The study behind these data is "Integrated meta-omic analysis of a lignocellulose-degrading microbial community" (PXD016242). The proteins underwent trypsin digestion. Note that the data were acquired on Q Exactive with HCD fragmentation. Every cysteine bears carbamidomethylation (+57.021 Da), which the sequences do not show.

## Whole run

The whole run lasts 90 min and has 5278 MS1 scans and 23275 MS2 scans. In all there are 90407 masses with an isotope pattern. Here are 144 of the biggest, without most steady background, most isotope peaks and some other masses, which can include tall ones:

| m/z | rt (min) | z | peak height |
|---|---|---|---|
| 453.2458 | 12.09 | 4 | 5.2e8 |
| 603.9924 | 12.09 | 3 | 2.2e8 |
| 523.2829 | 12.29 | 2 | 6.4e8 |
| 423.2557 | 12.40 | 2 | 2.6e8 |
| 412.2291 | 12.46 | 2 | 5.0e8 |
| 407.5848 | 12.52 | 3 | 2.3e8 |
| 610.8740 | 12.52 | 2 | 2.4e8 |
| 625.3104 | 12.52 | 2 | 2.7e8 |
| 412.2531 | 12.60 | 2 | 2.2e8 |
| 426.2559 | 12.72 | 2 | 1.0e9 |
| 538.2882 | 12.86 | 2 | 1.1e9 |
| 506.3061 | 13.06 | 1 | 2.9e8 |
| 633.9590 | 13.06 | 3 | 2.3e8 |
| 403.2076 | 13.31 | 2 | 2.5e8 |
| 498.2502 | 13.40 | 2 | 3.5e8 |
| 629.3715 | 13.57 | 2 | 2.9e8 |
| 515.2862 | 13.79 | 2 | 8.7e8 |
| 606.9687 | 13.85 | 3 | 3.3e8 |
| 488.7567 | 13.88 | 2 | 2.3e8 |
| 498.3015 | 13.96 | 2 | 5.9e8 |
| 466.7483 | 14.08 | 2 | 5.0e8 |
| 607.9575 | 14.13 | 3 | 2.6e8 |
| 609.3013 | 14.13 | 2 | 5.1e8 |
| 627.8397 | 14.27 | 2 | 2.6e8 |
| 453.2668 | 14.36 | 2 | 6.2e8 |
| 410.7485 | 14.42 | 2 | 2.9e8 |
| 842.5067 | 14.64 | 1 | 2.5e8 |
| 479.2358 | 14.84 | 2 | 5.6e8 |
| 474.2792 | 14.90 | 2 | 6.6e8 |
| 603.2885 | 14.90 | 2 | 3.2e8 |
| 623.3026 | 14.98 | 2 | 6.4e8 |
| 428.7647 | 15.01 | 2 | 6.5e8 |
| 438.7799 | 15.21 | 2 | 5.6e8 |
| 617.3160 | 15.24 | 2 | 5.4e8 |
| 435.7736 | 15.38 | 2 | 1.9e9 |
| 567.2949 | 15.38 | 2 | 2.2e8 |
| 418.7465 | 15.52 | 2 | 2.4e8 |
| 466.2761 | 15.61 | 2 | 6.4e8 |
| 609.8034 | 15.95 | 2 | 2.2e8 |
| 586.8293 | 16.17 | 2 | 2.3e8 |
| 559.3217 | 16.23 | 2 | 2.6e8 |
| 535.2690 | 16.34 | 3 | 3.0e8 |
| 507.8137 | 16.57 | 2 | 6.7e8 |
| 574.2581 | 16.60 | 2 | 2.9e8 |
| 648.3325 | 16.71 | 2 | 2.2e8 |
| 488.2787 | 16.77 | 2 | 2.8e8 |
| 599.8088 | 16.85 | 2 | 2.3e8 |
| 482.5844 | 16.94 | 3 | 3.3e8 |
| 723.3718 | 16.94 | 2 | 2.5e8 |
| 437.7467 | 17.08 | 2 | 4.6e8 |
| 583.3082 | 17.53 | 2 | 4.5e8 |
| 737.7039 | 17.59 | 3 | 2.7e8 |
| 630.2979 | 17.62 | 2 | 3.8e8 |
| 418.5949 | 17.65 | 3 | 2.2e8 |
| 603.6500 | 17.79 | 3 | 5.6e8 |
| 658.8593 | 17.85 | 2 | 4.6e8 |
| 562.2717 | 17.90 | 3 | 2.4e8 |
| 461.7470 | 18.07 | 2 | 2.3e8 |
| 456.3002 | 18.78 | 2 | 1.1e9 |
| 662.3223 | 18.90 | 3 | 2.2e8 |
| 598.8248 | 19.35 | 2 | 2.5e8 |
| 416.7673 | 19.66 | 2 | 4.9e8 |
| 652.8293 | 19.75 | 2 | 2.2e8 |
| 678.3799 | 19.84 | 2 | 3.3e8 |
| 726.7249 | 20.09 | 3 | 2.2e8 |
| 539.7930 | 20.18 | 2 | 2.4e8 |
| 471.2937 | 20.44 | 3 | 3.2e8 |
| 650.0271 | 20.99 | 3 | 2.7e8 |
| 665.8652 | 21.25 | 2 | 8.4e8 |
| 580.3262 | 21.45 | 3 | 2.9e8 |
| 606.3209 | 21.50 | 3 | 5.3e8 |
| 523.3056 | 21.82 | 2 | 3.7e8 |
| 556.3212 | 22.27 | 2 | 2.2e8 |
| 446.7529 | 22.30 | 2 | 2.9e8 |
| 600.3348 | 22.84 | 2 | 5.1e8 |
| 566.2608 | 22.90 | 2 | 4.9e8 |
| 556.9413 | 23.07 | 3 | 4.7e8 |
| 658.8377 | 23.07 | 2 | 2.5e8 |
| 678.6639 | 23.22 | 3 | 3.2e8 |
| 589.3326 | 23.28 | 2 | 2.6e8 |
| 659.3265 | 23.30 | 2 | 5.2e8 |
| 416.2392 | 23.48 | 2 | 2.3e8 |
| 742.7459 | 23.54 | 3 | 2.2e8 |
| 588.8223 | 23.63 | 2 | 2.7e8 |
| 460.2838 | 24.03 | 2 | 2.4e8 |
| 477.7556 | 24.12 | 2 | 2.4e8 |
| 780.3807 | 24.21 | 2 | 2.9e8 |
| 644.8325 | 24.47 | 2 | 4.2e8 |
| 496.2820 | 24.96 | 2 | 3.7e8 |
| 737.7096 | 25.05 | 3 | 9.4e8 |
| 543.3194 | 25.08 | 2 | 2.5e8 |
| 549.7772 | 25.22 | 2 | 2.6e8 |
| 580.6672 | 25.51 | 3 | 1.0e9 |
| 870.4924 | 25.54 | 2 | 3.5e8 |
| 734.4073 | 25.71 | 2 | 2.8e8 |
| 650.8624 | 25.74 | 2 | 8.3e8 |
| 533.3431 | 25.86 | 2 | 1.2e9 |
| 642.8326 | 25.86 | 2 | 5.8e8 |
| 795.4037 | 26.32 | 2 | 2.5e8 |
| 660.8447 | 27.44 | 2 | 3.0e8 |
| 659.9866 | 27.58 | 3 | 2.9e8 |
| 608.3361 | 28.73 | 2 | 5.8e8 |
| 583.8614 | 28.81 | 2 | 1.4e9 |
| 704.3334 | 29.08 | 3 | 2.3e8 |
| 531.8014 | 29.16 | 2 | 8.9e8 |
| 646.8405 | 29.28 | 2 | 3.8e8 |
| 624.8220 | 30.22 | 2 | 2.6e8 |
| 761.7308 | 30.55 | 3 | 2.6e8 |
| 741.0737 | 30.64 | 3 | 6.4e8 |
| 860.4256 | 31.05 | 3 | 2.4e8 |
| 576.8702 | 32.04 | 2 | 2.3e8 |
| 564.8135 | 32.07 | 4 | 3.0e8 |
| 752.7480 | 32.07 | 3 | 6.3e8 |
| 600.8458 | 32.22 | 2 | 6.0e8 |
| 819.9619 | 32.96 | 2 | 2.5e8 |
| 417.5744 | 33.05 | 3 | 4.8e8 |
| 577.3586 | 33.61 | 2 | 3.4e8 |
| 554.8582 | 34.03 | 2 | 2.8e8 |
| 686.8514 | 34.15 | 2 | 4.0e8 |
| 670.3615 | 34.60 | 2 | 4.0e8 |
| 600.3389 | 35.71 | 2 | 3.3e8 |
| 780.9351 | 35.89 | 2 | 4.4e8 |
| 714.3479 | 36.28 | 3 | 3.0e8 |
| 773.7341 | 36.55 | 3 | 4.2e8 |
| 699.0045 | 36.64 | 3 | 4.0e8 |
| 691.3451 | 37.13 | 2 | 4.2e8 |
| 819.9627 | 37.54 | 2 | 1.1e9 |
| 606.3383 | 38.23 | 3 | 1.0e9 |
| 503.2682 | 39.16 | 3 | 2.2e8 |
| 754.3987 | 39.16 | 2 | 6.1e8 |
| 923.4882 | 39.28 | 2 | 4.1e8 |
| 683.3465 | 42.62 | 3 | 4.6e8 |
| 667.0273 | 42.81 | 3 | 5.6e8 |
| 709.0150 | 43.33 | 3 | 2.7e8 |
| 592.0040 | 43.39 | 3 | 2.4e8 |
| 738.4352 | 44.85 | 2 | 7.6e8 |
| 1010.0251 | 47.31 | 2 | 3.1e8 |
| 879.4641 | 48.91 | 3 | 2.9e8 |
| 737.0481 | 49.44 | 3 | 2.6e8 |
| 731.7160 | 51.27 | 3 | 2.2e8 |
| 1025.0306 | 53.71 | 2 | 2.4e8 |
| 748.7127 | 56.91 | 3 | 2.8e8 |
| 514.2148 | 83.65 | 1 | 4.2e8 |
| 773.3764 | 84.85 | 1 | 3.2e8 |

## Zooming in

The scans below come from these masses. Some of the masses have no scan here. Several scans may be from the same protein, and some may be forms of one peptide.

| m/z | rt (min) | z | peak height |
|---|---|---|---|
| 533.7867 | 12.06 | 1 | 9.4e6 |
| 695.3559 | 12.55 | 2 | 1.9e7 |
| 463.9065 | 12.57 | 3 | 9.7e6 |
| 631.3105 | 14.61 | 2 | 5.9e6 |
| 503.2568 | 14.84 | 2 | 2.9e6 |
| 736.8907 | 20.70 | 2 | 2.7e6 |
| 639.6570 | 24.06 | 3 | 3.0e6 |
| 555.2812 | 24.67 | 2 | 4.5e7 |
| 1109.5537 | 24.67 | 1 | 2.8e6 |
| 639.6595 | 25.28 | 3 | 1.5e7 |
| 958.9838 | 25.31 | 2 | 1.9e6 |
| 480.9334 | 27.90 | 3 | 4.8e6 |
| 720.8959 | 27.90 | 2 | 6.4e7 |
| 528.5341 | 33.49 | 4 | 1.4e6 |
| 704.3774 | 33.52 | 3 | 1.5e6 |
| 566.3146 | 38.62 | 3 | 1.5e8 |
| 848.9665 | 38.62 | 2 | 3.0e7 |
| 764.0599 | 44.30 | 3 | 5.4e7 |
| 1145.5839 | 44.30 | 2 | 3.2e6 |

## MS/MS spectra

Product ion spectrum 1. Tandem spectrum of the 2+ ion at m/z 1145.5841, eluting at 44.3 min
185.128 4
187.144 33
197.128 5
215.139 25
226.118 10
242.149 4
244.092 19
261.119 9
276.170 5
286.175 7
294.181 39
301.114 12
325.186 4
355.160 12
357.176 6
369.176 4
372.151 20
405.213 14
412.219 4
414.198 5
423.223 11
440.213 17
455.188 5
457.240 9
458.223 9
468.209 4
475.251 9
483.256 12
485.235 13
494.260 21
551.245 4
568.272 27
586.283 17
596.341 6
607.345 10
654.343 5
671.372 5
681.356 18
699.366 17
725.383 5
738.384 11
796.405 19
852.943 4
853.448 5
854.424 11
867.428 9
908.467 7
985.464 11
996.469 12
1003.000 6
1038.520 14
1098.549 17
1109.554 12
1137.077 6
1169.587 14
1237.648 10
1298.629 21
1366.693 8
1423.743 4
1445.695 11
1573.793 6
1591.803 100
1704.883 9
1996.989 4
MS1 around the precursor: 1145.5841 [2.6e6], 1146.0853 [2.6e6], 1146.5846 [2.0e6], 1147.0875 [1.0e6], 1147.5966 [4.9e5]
Potential peptides:
1) TIAGDQLPQEKLEEMLAEFK - very strong, 99%
Protein: 8-amino-7-oxononanoate synthase (COPRO5265_1289, B5Y9Z4, Coprothermobacter proteolyticus)
Peak annotations:
185.128 4 internal IA
187.144 33 a2
197.128 5 b2-H2O
215.139 25 b2
226.118 10 internal PQ
242.149 4 internal QL
244.092 19 internal DQ
261.119 9 ?
276.170 5 y2-H2O
286.175 7 b3
294.181 39 y2
301.114 12 internal GDQ
325.186 4 b4-H2O
355.160 12 internal PQE
357.176 6 internal DQL
369.176 4 ?
372.151 20 internal AGDQ
405.213 14 y3-H2O
412.219 4 ?
414.198 5 internal GDQL
423.223 11 y3
440.213 17 b5-H2O
455.188 5 ?
457.240 9 ?
458.223 9 b5
468.209 4 ?
475.251 9 ?
483.256 12 internal PQEK
485.235 13 ?
494.260 21 y4
551.245 4 ?
568.272 27 b6-H2O
586.283 17 b6
596.341 6 internal PQEKL
607.345 10 y5
654.343 5 ?
671.372 5 a7
681.356 18 b7-H2O
699.366 17 b7
725.383 5 internal PQEKLE
738.384 11 y6
796.405 19 ?
852.943 4 y14++
853.448 5 y14++ isotope
854.424 11 ?
867.428 9 y7
908.467 7 y15-NH3++
985.464 11 ?
996.469 12 y8
1003.000 6 y17++
1038.520 14 y18++
1098.549 17 ?
1109.554 12 y9
1137.077 6 prec-NH3++
1169.587 14 ?
1237.648 10 y10
1298.629 21 ?
1366.693 8 y11
1423.743 4 b13
1445.695 11 ?
1573.793 6 y13-H2O
1591.803 100 y13
1704.883 9 y14
1996.989 4 b18

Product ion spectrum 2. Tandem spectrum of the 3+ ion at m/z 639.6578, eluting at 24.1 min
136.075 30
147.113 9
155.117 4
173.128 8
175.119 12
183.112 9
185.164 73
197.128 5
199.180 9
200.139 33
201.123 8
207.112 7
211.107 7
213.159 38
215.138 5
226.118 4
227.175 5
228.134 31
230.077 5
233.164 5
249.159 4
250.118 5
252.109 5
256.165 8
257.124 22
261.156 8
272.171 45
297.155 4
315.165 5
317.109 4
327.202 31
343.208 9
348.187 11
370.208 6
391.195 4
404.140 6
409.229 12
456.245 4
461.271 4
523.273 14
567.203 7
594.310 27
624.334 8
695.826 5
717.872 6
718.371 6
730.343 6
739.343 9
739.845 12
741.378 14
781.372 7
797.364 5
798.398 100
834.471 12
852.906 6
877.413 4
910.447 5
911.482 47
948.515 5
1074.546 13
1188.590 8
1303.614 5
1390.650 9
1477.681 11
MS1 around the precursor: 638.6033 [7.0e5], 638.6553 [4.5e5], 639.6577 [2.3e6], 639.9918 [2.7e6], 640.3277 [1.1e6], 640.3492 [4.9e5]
Potential peptides:
1) VLNLSSN(deam)NYLGFANHPR - moderate, 80%
2) VINLSSN(deam)NYLGFANHPR - very weak, 10%
3) VLNLSSNN(deam)YLGFANHPR - very weak, 10%
Protein: 8-amino-7-oxononanoate synthase (COPRO5265_1289, B5Y9Z4, Coprothermobacter proteolyticus)
Peak annotations (top candidate):
136.075 30 immonium Y
147.113 9 ?
155.117 4 ?
173.128 8 internal LS-CO
175.119 12 y1
183.112 9 internal LS-H2O
185.164 73 a2
197.128 5 ?
199.180 9 ?
200.139 33 internal LN-CO
201.123 8 internal LS
207.112 7 ?
211.107 7 ?
213.159 38 b2
215.138 5 ?
226.118 4 ?
227.175 5 ?
228.134 31 internal LN
230.077 5 internal N(deam)N
233.164 5 ?
249.159 4 ?
250.118 5 ?
252.109 5 internal NH
256.165 8 ?
257.124 22 ?
261.156 8 ?
272.171 45 y2
297.155 4 internal NLS-H2O
315.165 5 internal NLS
317.109 4 internal SN(deam)N
327.202 31 b3
343.208 9 ?
348.187 11 ?
370.208 6 ?
391.195 4 internal NYL
404.140 6 internal SSN(deam)N
409.229 12 y3
456.245 4 y8++
461.271 4 ?
523.273 14 y4
567.203 7 ?
594.310 27 y5
624.334 8 ?
695.826 5 y12++
717.872 6 ?
718.371 6 ?
730.343 6 y13-H2O++
739.343 9 y13++
739.845 12 y13++ isotope
741.378 14 y6
781.372 7 y7-NH3
797.364 5 ?
798.398 100 y7
834.471 12 ?
852.906 6 y15++
877.413 4 ?
910.447 5 ?
911.482 47 y8
948.515 5 ?
1074.546 13 y9
1188.590 8 y10
1303.614 5 y11
1390.650 9 y12
1477.681 11 y13

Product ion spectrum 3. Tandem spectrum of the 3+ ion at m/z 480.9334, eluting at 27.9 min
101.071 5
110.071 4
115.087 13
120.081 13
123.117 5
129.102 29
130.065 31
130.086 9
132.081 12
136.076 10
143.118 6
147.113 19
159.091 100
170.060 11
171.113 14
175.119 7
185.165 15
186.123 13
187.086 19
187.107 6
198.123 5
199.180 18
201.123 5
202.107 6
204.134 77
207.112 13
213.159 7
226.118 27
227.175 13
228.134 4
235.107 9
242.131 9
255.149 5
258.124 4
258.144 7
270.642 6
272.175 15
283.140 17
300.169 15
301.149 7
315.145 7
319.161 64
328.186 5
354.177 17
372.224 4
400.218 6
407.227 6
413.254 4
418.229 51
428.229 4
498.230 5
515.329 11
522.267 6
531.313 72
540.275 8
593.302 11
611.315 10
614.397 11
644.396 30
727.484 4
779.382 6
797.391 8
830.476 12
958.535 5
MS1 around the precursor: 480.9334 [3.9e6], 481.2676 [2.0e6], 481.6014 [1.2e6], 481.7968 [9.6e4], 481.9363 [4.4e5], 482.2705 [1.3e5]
Potential peptides:
1) IGSPQGAWIIVDGK - very strong, 99%
Protein: 8-amino-7-oxononanoate synthase (COPRO5265_1289, B5Y9Z4, Coprothermobacter proteolyticus)
Peak annotations:
101.071 5 immonium Q
110.071 4 ?
115.087 13 ?
120.081 13 ?
123.117 5 ?
129.102 29 y1-H2O
130.065 31 ?
130.086 9 y1-NH3
132.081 12 ?
136.076 10 ?
143.118 6 a2
147.113 19 y1
159.091 100 immonium W
170.060 11 ?
171.113 14 b2
175.119 7 ?
185.165 15 internal IV-CO
186.123 13 y2-H2O
187.086 19 ?
187.107 6 y2-NH3
198.123 5 internal PQ-CO
199.180 18 internal II-CO
201.123 5 ?
202.107 6 ?
204.134 77 y2
207.112 13 ?
213.159 7 internal IV
226.118 27 internal PQ
227.175 13 internal II
228.134 4 ?
235.107 9 ?
242.131 9 ?
255.149 5 ?
258.124 4 internal AW
258.144 7 b3
270.642 6 ?
272.175 15 internal WI-CO
283.140 17 internal PQG
300.169 15 internal WI
301.149 7 y3-H2O
315.145 7 internal GAW
319.161 64 y3
328.186 5 internal IVD
354.177 17 internal PQGA
372.224 4 ?
400.218 6 y4-H2O
407.227 6 y7-NH3++
413.254 4 internal WII
418.229 51 y4
428.229 4 internal GAWI
498.230 5 ?
515.329 11 ?
522.267 6 b6-H2O
531.313 72 y5
540.275 8 b6
593.302 11 b7-H2O
611.315 10 b7
614.397 11 ?
644.396 30 y6
727.484 4 ?
779.382 6 b8-H2O
797.391 8 b8
830.476 12 y7
958.535 5 y9

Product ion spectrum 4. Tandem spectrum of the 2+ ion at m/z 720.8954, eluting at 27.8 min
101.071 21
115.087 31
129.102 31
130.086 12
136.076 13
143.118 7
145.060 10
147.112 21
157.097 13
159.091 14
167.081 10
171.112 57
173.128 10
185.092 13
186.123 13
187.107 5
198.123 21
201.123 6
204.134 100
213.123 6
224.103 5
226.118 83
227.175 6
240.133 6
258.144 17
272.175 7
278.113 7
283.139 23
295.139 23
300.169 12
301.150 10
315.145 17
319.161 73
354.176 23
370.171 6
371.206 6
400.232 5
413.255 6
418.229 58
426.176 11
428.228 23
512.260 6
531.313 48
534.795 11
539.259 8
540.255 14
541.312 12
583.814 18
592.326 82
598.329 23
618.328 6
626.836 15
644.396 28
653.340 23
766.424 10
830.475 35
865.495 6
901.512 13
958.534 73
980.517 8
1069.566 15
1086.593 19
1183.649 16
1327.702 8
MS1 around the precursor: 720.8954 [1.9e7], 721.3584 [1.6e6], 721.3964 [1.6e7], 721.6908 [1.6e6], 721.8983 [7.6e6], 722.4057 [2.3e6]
The same neutral mass as scan 3, at another charge and at about the same time. Shared peaks include that scan's y1, y2, y3, y4, y5, y6, y7 and y9.
Potential peptides:
1) IGSPQGAWIIVDGK - very strong, 99%
Protein: 8-amino-7-oxononanoate synthase (COPRO5265_1289, B5Y9Z4, Coprothermobacter proteolyticus)
Peak annotations:
101.071 21 immonium Q
115.087 31 ?
129.102 31 y1-H2O
130.086 12 y1-NH3
136.076 13 ?
143.118 7 a2
145.060 10 internal GS
147.112 21 y1
157.097 13 internal SP-CO
159.091 14 immonium W
167.081 10 internal SP-H2O
171.112 57 b2
173.128 10 ?
185.092 13 internal SP
186.123 13 y2-H2O
187.107 5 y2-NH3
198.123 21 internal PQ-CO
201.123 6 ?
204.134 100 y2
213.123 6 ?
224.103 5 ?
226.118 83 internal PQ
227.175 6 internal II
240.133 6 b3-H2O
258.144 17 b3
272.175 7 internal WI-CO
278.113 7 ?
283.139 23 internal PQG
295.139 23 ?
300.169 12 internal WI
301.150 10 y3-H2O
315.145 17 internal GAW
319.161 73 y3
354.176 23 internal PQGA
370.171 6 internal GSPQ
371.206 6 internal AWI
400.232 5 ?
413.255 6 internal WII
418.229 58 y4
426.176 11 ?
428.228 23 internal GAWI
512.260 6 ?
531.313 48 y5
534.795 11 y10-H2O++
539.259 8 ?
540.255 14 internal PQGAW
541.312 12 ?
583.814 18 y11-NH3++
592.326 82 y11++
598.329 23 ?
618.328 6 ?
626.836 15 y12-H2O++
644.396 28 y6
653.340 23 internal PQGAWI
766.424 10 ?
830.475 35 y7
865.495 6 ?
901.512 13 y8
958.534 73 y9
980.517 8 ?
1069.566 15 y10-NH3
1086.593 19 y10
1183.649 16 y11
1327.702 8 y13

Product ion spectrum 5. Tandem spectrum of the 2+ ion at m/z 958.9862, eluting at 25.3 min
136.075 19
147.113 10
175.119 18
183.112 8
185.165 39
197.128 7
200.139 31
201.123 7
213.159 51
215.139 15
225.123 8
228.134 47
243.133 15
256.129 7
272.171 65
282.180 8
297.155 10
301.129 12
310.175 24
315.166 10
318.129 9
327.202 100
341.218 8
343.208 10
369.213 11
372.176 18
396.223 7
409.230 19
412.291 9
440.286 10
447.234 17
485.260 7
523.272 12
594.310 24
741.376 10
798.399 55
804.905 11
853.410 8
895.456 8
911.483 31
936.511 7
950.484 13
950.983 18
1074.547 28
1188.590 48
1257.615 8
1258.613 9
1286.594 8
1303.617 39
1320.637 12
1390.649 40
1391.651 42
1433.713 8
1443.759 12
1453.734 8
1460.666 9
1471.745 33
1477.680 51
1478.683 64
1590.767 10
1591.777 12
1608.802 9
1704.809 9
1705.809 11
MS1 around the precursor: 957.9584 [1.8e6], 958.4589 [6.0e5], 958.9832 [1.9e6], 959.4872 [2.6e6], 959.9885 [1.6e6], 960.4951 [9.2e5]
Potential peptides:
1) VLNLSSN(deam)NYLGFANHPR - strong, 85%
2) VINLSSN(deam)NYLGFANHPR - very weak, 10%
The I/L forms fit the peaks equally well.
Protein: 8-amino-7-oxononanoate synthase (COPRO5265_1289, B5Y9Z4, Coprothermobacter proteolyticus)
Peak annotations (top candidate):
136.075 19 immonium Y
147.113 10 ?
175.119 18 y1
183.112 8 internal LS-H2O
185.165 39 a2
197.128 7 ?
200.139 31 internal LN-CO
201.123 7 internal LS
213.159 51 b2
215.139 15 ?
225.123 8 ?
228.134 47 internal LN
243.133 15 ?
256.129 7 ?
272.171 65 y2
282.180 8 ?
297.155 10 internal NLS-H2O
301.129 12 ?
310.175 24 b3-NH3
315.166 10 internal NLS
318.129 9 ?
327.202 100 b3
341.218 8 internal LNL
343.208 10 ?
369.213 11 ?
372.176 18 ?
396.223 7 ?
409.230 19 y3
412.291 9 a4
440.286 10 b4
447.234 17 ?
485.260 7 ?
523.272 12 y4
594.310 24 y5
741.376 10 y6
798.399 55 y7
804.905 11 ?
853.410 8 ?
895.456 8 ?
911.483 31 y8
936.511 7 ?
950.484 13 ?
950.983 18 ?
1074.547 28 y9
1188.590 48 y10
1257.615 8 ?
1258.613 9 ?
1286.594 8 y11-NH3
1303.617 39 y11
1320.637 12 ?
1390.649 40 y12
1391.651 42 y12 isotope
1433.713 8 ?
1443.759 12 ?
1453.734 8 ?
1460.666 9 ?
1471.745 33 ?
1477.680 51 y13
1478.683 64 y13 isotope
1590.767 10 y14
1591.777 12 y14 isotope
1608.802 9 ?
1704.809 9 y15
1705.809 11 y15 isotope

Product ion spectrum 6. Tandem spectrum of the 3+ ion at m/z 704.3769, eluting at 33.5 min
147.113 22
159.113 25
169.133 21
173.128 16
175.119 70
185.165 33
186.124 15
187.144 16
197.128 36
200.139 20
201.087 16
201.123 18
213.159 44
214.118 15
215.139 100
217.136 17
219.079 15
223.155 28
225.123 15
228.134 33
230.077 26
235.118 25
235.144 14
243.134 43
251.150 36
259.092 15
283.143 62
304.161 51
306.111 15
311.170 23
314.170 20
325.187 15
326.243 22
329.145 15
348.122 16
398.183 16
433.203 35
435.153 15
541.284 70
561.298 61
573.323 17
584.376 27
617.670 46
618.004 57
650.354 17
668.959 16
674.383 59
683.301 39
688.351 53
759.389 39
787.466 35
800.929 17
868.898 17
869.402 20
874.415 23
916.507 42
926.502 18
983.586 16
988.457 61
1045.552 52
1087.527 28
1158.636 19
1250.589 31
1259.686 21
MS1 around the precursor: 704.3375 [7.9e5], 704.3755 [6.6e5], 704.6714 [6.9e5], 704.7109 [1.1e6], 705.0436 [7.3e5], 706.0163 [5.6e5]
Potential peptides:
1) YPHLNVQTLEELLKQ(deam)ER - very strong, 99%
Protein: 8-amino-7-oxononanoate synthase (COPRO5265_1289, B5Y9Z4, Coprothermobacter proteolyticus)
Peak annotations:
147.113 22 ?
159.113 25 ?
169.133 21 ?
173.128 16 ?
175.119 70 y1
185.165 33 ?
186.124 15 ?
187.144 16 ?
197.128 36 ?
200.139 20 ?
201.087 16 ?
201.123 18 ?
213.159 44 ?
214.118 15 ?
215.139 100 ?
217.136 17 ?
219.079 15 ?
223.155 28 ?
225.123 15 ?
228.134 33 ?
230.077 26 ?
235.118 25 ?
235.144 14 ?
243.134 43 ?
251.150 36 ?
259.092 15 ?
283.143 62 ?
304.161 51 y2
306.111 15 ?
311.170 23 ?
314.170 20 ?
325.187 15 ?
326.243 22 ?
329.145 15 ?
348.122 16 ?
398.183 16 b3
433.203 35 y3
435.153 15 ?
541.284 70 ?
561.298 61 y4
573.323 17 ?
584.376 27 ?
617.670 46 y15+++
618.004 57 y15+++ isotope
650.354 17 ?
668.959 16 ?
674.383 59 y5
683.301 39 ?
688.351 53 ?
759.389 39 ?
787.466 35 y6
800.929 17 y13++
868.898 17 ?
869.402 20 ?
874.415 23 ?
916.507 42 y7
926.502 18 ?
983.586 16 ?
988.457 61 ?
1045.552 52 y8
1087.527 28 ?
1158.636 19 y9
1250.589 31 ?
1259.686 21 y10

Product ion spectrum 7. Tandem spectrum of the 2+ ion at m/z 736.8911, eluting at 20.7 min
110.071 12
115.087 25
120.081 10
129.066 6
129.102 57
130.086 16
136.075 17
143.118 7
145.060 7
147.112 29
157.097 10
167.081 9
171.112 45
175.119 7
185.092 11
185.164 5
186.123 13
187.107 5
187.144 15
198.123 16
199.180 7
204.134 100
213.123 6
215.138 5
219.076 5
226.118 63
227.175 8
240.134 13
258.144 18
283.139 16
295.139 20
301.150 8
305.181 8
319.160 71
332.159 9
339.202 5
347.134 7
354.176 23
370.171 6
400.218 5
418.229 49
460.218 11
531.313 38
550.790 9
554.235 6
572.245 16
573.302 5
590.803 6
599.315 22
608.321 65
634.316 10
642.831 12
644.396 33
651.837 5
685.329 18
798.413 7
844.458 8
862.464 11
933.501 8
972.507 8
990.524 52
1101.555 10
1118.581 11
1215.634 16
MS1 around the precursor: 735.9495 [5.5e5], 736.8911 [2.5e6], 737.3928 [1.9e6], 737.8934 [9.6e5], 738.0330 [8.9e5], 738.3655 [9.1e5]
Compared with scan 3, this peptide measures about 31.99 Da heavier. Recurring here: that scan's b2, b3, y1, y2, y3, y4, y5 and y6. Moved by the same mass: scan 3's y7 to 862.464, y9 to 990.524.
Potential peptides:
1) IGSPQGAW(diox)IIVDGK - strong, 90%
Protein: 8-amino-7-oxononanoate synthase (COPRO5265_1289, B5Y9Z4, Coprothermobacter proteolyticus)
Peak annotations:
110.071 12 ?
115.087 25 ?
120.081 10 ?
129.066 6 internal GA
129.102 57 y1-H2O
130.086 16 y1-NH3
136.075 17 ?
143.118 7 a2
145.060 7 internal GS
147.112 29 y1
157.097 10 internal SP-CO
167.081 9 internal SP-H2O
171.112 45 b2
175.119 7 ?
185.092 11 internal SP
185.164 5 ?
186.123 13 y2-H2O
187.107 5 y2-NH3
187.144 15 ?
198.123 16 internal PQ-CO
199.180 7 internal II-CO
204.134 100 y2
213.123 6 ?
215.138 5 ?
219.076 5 ?
226.118 63 internal PQ
227.175 8 internal II
240.134 13 b3-H2O
258.144 18 b3
283.139 16 internal PQG
295.139 20 ?
301.150 8 y3-H2O
305.181 8 ?
319.160 71 y3
332.159 9 internal W(diox)I
339.202 5 ?
347.134 7 internal GAW(diox)
354.176 23 internal PQGA
370.171 6 internal GSPQ
400.218 5 y4-H2O
418.229 49 y4
460.218 11 internal GAW(diox)I
531.313 38 y5
550.790 9 y10-H2O++
554.235 6 ?
572.245 16 internal PQGAW(diox)
573.302 5 ?
590.803 6 ?
599.315 22 y11-H2O++
608.321 65 y11++
634.316 10 ?
642.831 12 y12-H2O++
644.396 33 y6
651.837 5 y12++
685.329 18 internal PQGAW(diox)I
798.413 7 ?
844.458 8 y7-H2O
862.464 11 y7
933.501 8 y8
972.507 8 y9-H2O
990.524 52 y9
1101.555 10 y10-NH3
1118.581 11 y10
1215.634 16 y11

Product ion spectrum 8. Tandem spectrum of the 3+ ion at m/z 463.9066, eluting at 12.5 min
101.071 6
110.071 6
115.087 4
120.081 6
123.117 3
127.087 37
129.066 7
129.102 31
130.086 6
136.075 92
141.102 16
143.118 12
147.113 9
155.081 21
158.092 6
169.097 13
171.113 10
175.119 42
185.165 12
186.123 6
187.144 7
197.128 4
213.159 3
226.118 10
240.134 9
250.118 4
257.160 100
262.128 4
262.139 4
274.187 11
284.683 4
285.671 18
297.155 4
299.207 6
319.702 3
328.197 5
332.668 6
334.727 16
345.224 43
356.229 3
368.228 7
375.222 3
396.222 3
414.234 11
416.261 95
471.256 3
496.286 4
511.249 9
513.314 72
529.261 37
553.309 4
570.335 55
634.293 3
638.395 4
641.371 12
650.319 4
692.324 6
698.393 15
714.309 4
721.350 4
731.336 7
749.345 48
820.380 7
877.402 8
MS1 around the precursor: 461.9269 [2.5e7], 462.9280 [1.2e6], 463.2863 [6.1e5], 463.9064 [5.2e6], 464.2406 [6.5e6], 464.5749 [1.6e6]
Potential peptides:
1) KGIDDYGAGPAAVR - very strong, 99%
Protein: 8-amino-7-oxononanoate synthase (COPRO5265_1289, B5Y9Z4, Coprothermobacter proteolyticus)
Peak annotations:
101.071 6 internal GA-CO
110.071 6 ?
115.087 4 ?
120.081 6 ?
123.117 3 ?
127.087 37 internal GP-CO
129.066 7 internal GA
129.102 31 ?
130.086 6 ?
136.075 92 immonium Y
141.102 16 b3-H2O++
143.118 12 internal GI-CO
147.113 9 ?
155.081 21 internal GP
158.092 6 y1-NH3
169.097 13 b2-NH3
171.113 10 internal GI
175.119 42 y1
185.165 12 ?
186.123 6 b2
187.144 7 ?
197.128 4 ?
213.159 3 ?
226.118 10 internal AGP
240.134 9 internal PAA
250.118 4 ?
257.160 100 y5++
262.128 4 ?
262.139 4 ?
274.187 11 y2
284.683 4 ?
285.671 18 y6++
297.155 4 internal AGPA
299.207 6 b3
319.702 3 ?
328.197 5 y3-NH3
332.668 6 ?
334.727 16 ?
345.224 43 y3
356.229 3 ?
368.228 7 ?
375.222 3 ?
396.222 3 b4-H2O
414.234 11 b4
416.261 95 y4
471.256 3 ?
496.286 4 y5-NH3
511.249 9 b5-H2O
513.314 72 y5
529.261 37 b5
553.309 4 y6-NH3
570.335 55 y6
634.293 3 ?
638.395 4 ?
641.371 12 y7
650.319 4 ?
692.324 6 b6
698.393 15 y8
714.309 4 ?
721.350 4 a7
731.336 7 b7-H2O
749.345 48 b7
820.380 7 b8
877.402 8 b9

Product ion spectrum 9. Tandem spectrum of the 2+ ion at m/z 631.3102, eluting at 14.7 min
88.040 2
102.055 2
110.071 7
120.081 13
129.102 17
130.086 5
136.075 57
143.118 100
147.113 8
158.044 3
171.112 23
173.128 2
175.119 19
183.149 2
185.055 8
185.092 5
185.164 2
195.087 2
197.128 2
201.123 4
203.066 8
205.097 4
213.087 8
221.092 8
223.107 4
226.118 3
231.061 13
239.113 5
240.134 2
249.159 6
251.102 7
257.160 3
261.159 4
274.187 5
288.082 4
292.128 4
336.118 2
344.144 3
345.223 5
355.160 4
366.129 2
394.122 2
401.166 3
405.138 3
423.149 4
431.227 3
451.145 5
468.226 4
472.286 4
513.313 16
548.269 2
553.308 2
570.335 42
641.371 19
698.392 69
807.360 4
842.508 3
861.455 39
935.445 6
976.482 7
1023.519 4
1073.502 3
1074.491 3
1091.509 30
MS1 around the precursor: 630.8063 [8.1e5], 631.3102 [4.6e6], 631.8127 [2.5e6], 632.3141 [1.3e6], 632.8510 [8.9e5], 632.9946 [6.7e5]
Against scan 8, the neutral mass is about 128.09 Da lighter. Recurring here: that scan's y1, y2, y3, y5, y6, y7 and y8. Moved by the same mass: that scan's b3 to 171.112 (b2 here), b5 to 401.166 (b4 here).
Potential peptides:
1) GIDDYGAGPAAVR - very strong, 99%
Protein: 8-amino-7-oxononanoate synthase (COPRO5265_1289, B5Y9Z4, Coprothermobacter proteolyticus)
Peak annotations:
88.040 2 immonium D
102.055 2 ?
110.071 7 ?
120.081 13 ?
129.102 17 ?
130.086 5 ?
136.075 57 immonium Y
143.118 100 a2
147.113 8 ?
158.044 3 ?
171.112 23 b2
173.128 2 ?
175.119 19 y1
183.149 2 ?
185.055 8 ?
185.092 5 ?
185.164 2 ?
195.087 2 ?
197.128 2 ?
201.123 4 ?
203.066 8 internal DD-CO
205.097 4 ?
213.087 8 ?
221.092 8 internal YG
223.107 4 ?
226.118 3 internal AGP
231.061 13 internal DD
239.113 5 ?
240.134 2 internal PAA
249.159 6 ?
251.102 7 ?
257.160 3 y2-NH3
261.159 4 ?
274.187 5 y2
288.082 4 ?
292.128 4 internal YGA
336.118 2 internal DYG
344.144 3 internal IDD
345.223 5 y3
355.160 4 ?
366.129 2 ?
394.122 2 internal DDY
401.166 3 b4
405.138 3 ?
423.149 4 ?
431.227 3 y9++
451.145 5 internal DDYG
468.226 4 ?
472.286 4 ?
513.313 16 y5
548.269 2 ?
553.308 2 y6-NH3
570.335 42 y6
641.371 19 y7
698.392 69 y8
807.360 4 ?
842.508 3 ?
861.455 39 y9
935.445 6 ?
976.482 7 y10
1023.519 4 ?
1073.502 3 y11-H2O
1074.491 3 y11-NH3
1091.509 30 y11

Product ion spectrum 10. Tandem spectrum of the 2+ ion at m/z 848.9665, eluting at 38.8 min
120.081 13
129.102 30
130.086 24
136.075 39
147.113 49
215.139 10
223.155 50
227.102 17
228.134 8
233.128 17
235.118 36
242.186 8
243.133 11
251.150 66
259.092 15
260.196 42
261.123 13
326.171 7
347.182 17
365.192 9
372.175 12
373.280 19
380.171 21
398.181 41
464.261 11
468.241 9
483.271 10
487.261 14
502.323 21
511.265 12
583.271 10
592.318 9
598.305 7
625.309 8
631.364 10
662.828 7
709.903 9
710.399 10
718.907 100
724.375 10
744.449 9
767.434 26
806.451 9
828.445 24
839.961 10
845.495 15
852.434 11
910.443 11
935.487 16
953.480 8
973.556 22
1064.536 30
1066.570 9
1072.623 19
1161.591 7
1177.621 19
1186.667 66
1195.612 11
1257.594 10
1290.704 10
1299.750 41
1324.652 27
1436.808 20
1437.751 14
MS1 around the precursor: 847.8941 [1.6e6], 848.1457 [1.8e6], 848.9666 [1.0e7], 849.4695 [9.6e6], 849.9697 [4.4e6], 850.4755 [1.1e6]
Relative to scan 6, the neutral mass is about 414.19 Da lighter. Shared peaks include scan 6's b3. Moved by the same mass: scan 6's y4 to 147.113 (y1 here), y5 to 260.196 (y2 here), y6 to 373.280 (y3 here), y7 to 502.323 (y4 here), y8 to 631.364 (y5 here).
Potential peptides:
1) YPHLNVQTLEELLK - very strong, 99%
Protein: 8-amino-7-oxononanoate synthase (COPRO5265_1289, B5Y9Z4, Coprothermobacter proteolyticus)
Peak annotations:
120.081 13 ?
129.102 30 y1-H2O
130.086 24 y1-NH3
136.075 39 immonium Y
147.113 49 y1
215.139 10 internal TL
223.155 50 internal HL-CO
227.102 17 ?
228.134 8 internal LN
233.128 17 a2
235.118 36 internal PH
242.186 8 y2-H2O
243.133 11 internal LE
251.150 66 internal HL
259.092 15 internal EE
260.196 42 y2
261.123 13 b2
326.171 7 ?
347.182 17 ?
365.192 9 internal HLN
372.175 12 internal LEE
373.280 19 y3
380.171 21 b3-H2O
398.181 41 b3
464.261 11 internal HLNV
468.241 9 b8-H2O++
483.271 10 a4
487.261 14 ?
502.323 21 y4
511.265 12 b4
583.271 10 ?
592.318 9 ?
598.305 7 b10++
625.309 8 b5
631.364 10 y5
662.828 7 b11++
709.903 9 y12-H2O++
710.399 10 y12-NH3++
718.907 100 y12++
724.375 10 b6
744.449 9 y6
767.434 26 y13++
806.451 9 ?
828.445 24 ?
839.961 10 prec-H2O++
845.495 15 y7
852.434 11 b7
910.443 11 ?
935.487 16 ?
953.480 8 b8
973.556 22 y8
1064.536 30 ?
1066.570 9 b9
1072.623 19 y9
1161.591 7 ?
1177.621 19 ?
1186.667 66 y10
1195.612 11 b10
1257.594 10 ?
1290.704 10 ?
1299.750 41 y11
1324.652 27 b11
1436.808 20 y12
1437.751 14 ?

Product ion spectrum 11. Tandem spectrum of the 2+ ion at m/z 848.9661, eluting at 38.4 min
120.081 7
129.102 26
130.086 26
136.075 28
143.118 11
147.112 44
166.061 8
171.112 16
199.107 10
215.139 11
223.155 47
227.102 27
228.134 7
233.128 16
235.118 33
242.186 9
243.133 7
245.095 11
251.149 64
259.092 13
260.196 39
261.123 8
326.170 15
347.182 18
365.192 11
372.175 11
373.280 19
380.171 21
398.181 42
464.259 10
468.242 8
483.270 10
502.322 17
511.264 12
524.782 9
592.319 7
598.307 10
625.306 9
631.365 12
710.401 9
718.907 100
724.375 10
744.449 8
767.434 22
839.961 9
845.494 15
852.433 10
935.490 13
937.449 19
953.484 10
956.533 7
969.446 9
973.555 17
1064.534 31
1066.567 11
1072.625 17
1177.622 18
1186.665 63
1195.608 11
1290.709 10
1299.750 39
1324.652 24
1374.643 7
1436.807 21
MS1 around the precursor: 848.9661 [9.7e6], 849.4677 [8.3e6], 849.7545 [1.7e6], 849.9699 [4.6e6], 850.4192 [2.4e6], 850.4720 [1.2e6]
The same precursor as scan 10 and at about the same time. Recurring here: scan 10's y7, y8, y9, y10, y11, y12, y12++ and y13++.
Potential peptides:
1) YPHLNVQTLEELLK - very strong, 99%
Protein: 8-amino-7-oxononanoate synthase (COPRO5265_1289, B5Y9Z4, Coprothermobacter proteolyticus)
Peak annotations:
120.081 7 ?
129.102 26 y1-H2O
130.086 26 y1-NH3
136.075 28 immonium Y
143.118 11 ?
147.112 44 y1
166.061 8 ?
171.112 16 ?
199.107 10 ?
215.139 11 internal TL
223.155 47 internal HL-CO
227.102 27 ?
228.134 7 internal LN
233.128 16 a2
235.118 33 internal PH
242.186 9 y2-H2O
243.133 7 internal LE
245.095 11 ?
251.149 64 internal HL
259.092 13 internal EE
260.196 39 y2
261.123 8 b2
326.170 15 ?
347.182 18 ?
365.192 11 internal HLN
372.175 11 internal LEE
373.280 19 y3
380.171 21 b3-H2O
398.181 42 b3
464.259 10 internal HLNV
468.242 8 b8-H2O++
483.270 10 a4
502.322 17 y4
511.264 12 b4
524.782 9 b9-H2O++
592.319 7 ?
598.307 10 b10++
625.306 9 b5
631.365 12 y5
710.401 9 y12-NH3++
718.907 100 y12++
724.375 10 b6
744.449 8 y6
767.434 22 y13++
839.961 9 prec-H2O++
845.494 15 y7
852.433 10 b7
935.490 13 ?
937.449 19 ?
953.484 10 b8
956.533 7 y8-NH3
969.446 9 ?
973.555 17 y8
1064.534 31 ?
1066.567 11 b9
1072.625 17 y9
1177.622 18 ?
1186.665 63 y10
1195.608 11 b10
1290.709 10 ?
1299.750 39 y11
1324.652 24 b11
1374.643 7 ?
1436.807 21 y12

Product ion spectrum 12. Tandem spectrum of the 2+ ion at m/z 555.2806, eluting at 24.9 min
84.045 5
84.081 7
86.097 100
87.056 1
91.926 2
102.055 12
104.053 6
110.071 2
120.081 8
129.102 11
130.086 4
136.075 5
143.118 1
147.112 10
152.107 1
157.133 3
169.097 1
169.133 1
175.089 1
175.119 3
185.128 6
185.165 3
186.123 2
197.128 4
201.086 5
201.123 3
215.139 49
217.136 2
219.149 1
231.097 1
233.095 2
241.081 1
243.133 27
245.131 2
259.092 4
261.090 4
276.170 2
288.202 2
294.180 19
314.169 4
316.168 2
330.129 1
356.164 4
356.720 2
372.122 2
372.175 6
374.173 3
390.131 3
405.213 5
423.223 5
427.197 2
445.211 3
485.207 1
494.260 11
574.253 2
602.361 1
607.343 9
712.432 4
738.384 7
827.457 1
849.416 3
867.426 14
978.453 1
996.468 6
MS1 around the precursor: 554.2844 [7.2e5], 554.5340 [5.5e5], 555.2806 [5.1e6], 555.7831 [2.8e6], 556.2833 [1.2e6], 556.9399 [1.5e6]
Relative to scan 1, this peptide measures about 1180.61 Da lighter. Shared peaks include scan 1's y2, y3, y4, y5, y6, y7 and y8. Shifted by that mass: scan 1's b13 to 243.133 (b2 here).
Potential peptides:
1) LEEMLAEFK - very strong, 99%
Protein: 8-amino-7-oxononanoate synthase (COPRO5265_1289, B5Y9Z4, Coprothermobacter proteolyticus)
Peak annotations:
84.045 5 immonium E-H2O
84.081 7 immonium K-NH3
86.097 100 immonium L/I
87.056 1 ?
91.926 2 ?
102.055 12 immonium E
104.053 6 immonium M
110.071 2 ?
120.081 8 immonium F
129.102 11 y1-H2O
130.086 4 y1-NH3
136.075 5 ?
143.118 1 ?
147.112 10 y1
152.107 1 ?
157.133 3 internal LA-CO
169.097 1 ?
169.133 1 ?
175.089 1 ?
175.119 3 ?
185.128 6 internal LA
185.165 3 ?
186.123 2 ?
197.128 4 ?
201.086 5 internal AE
201.123 3 ?
215.139 49 a2
217.136 2 internal ML-CO
219.149 1 ?
231.097 1 internal EE-CO
233.095 2 internal EM-CO
241.081 1 internal EE-H2O
243.133 27 b2
245.131 2 internal ML
259.092 4 internal EE
261.090 4 internal EM
276.170 2 y2-H2O
288.202 2 ?
294.180 19 y2
314.169 4 internal LAE
316.168 2 internal MLA
330.129 1 ?
356.164 4 internal EML-H2O
356.720 2 ?
372.122 2 internal EEM-H2O
372.175 6 b3
374.173 3 internal EML
390.131 3 internal EEM
405.213 5 y3-H2O
423.223 5 y3
427.197 2 ?
445.211 3 internal EMLA
485.207 1 b4-H2O
494.260 11 y4
574.253 2 ?
602.361 1 ?
607.343 9 y5
712.432 4 ?
738.384 7 y6
827.457 1 ?
849.416 3 y7-H2O
867.426 14 y7
978.453 1 y8-H2O
996.468 6 y8

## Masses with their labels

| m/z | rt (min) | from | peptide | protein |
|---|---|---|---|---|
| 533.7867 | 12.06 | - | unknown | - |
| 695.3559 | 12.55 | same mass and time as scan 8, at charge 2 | KGIDDYGAGPAAVR | COPRO5265_1289 |
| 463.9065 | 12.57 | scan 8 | KGIDDYGAGPAAVR | COPRO5265_1289 |
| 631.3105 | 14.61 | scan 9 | GIDDYGAGPAAVR | COPRO5265_1289 |
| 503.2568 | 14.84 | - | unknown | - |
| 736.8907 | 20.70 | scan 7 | IGSPQGAW(diox)IIVDGK | COPRO5265_1289 |
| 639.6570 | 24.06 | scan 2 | VLNLSSN(deam)NYLGFANHPR (site uncertain) | COPRO5265_1289 |
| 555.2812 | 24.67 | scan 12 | LEEMLAEFK | COPRO5265_1289 |
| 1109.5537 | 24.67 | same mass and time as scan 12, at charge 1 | LEEMLAEFK | COPRO5265_1289 |
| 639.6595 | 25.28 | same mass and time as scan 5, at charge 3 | VLNLSSN(deam)NYLGFANHPR | COPRO5265_1289 |
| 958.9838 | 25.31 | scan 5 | VLNLSSN(deam)NYLGFANHPR | COPRO5265_1289 |
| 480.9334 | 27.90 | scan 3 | IGSPQGAWIIVDGK | COPRO5265_1289 |
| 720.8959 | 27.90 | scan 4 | IGSPQGAWIIVDGK | COPRO5265_1289 |
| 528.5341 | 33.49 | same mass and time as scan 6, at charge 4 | YPHLNVQTLEELLKQ(deam)ER | COPRO5265_1289 |
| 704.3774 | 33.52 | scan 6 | YPHLNVQTLEELLKQ(deam)ER | COPRO5265_1289 |
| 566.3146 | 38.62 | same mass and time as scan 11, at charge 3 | YPHLNVQTLEELLK | COPRO5265_1289 |
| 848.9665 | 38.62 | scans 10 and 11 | YPHLNVQTLEELLK | COPRO5265_1289 |
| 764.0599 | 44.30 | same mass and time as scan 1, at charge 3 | TIAGDQLPQEKLEEMLAEFK | COPRO5265_1289 |
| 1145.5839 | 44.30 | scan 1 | TIAGDQLPQEKLEEMLAEFK | COPRO5265_1289 |

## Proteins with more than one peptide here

- Scans 1, 2, 3, 4, 5, 6, 7, 8, 9, 10, 11 and 12: 8 peptides of 8-amino-7-oxononanoate synthase (COPRO5265_1289, B5Y9Z4, Coprothermobacter proteolyticus). These scans cover residues 25-38, 40-56, 63-96 and 149-165 of its 393 residues.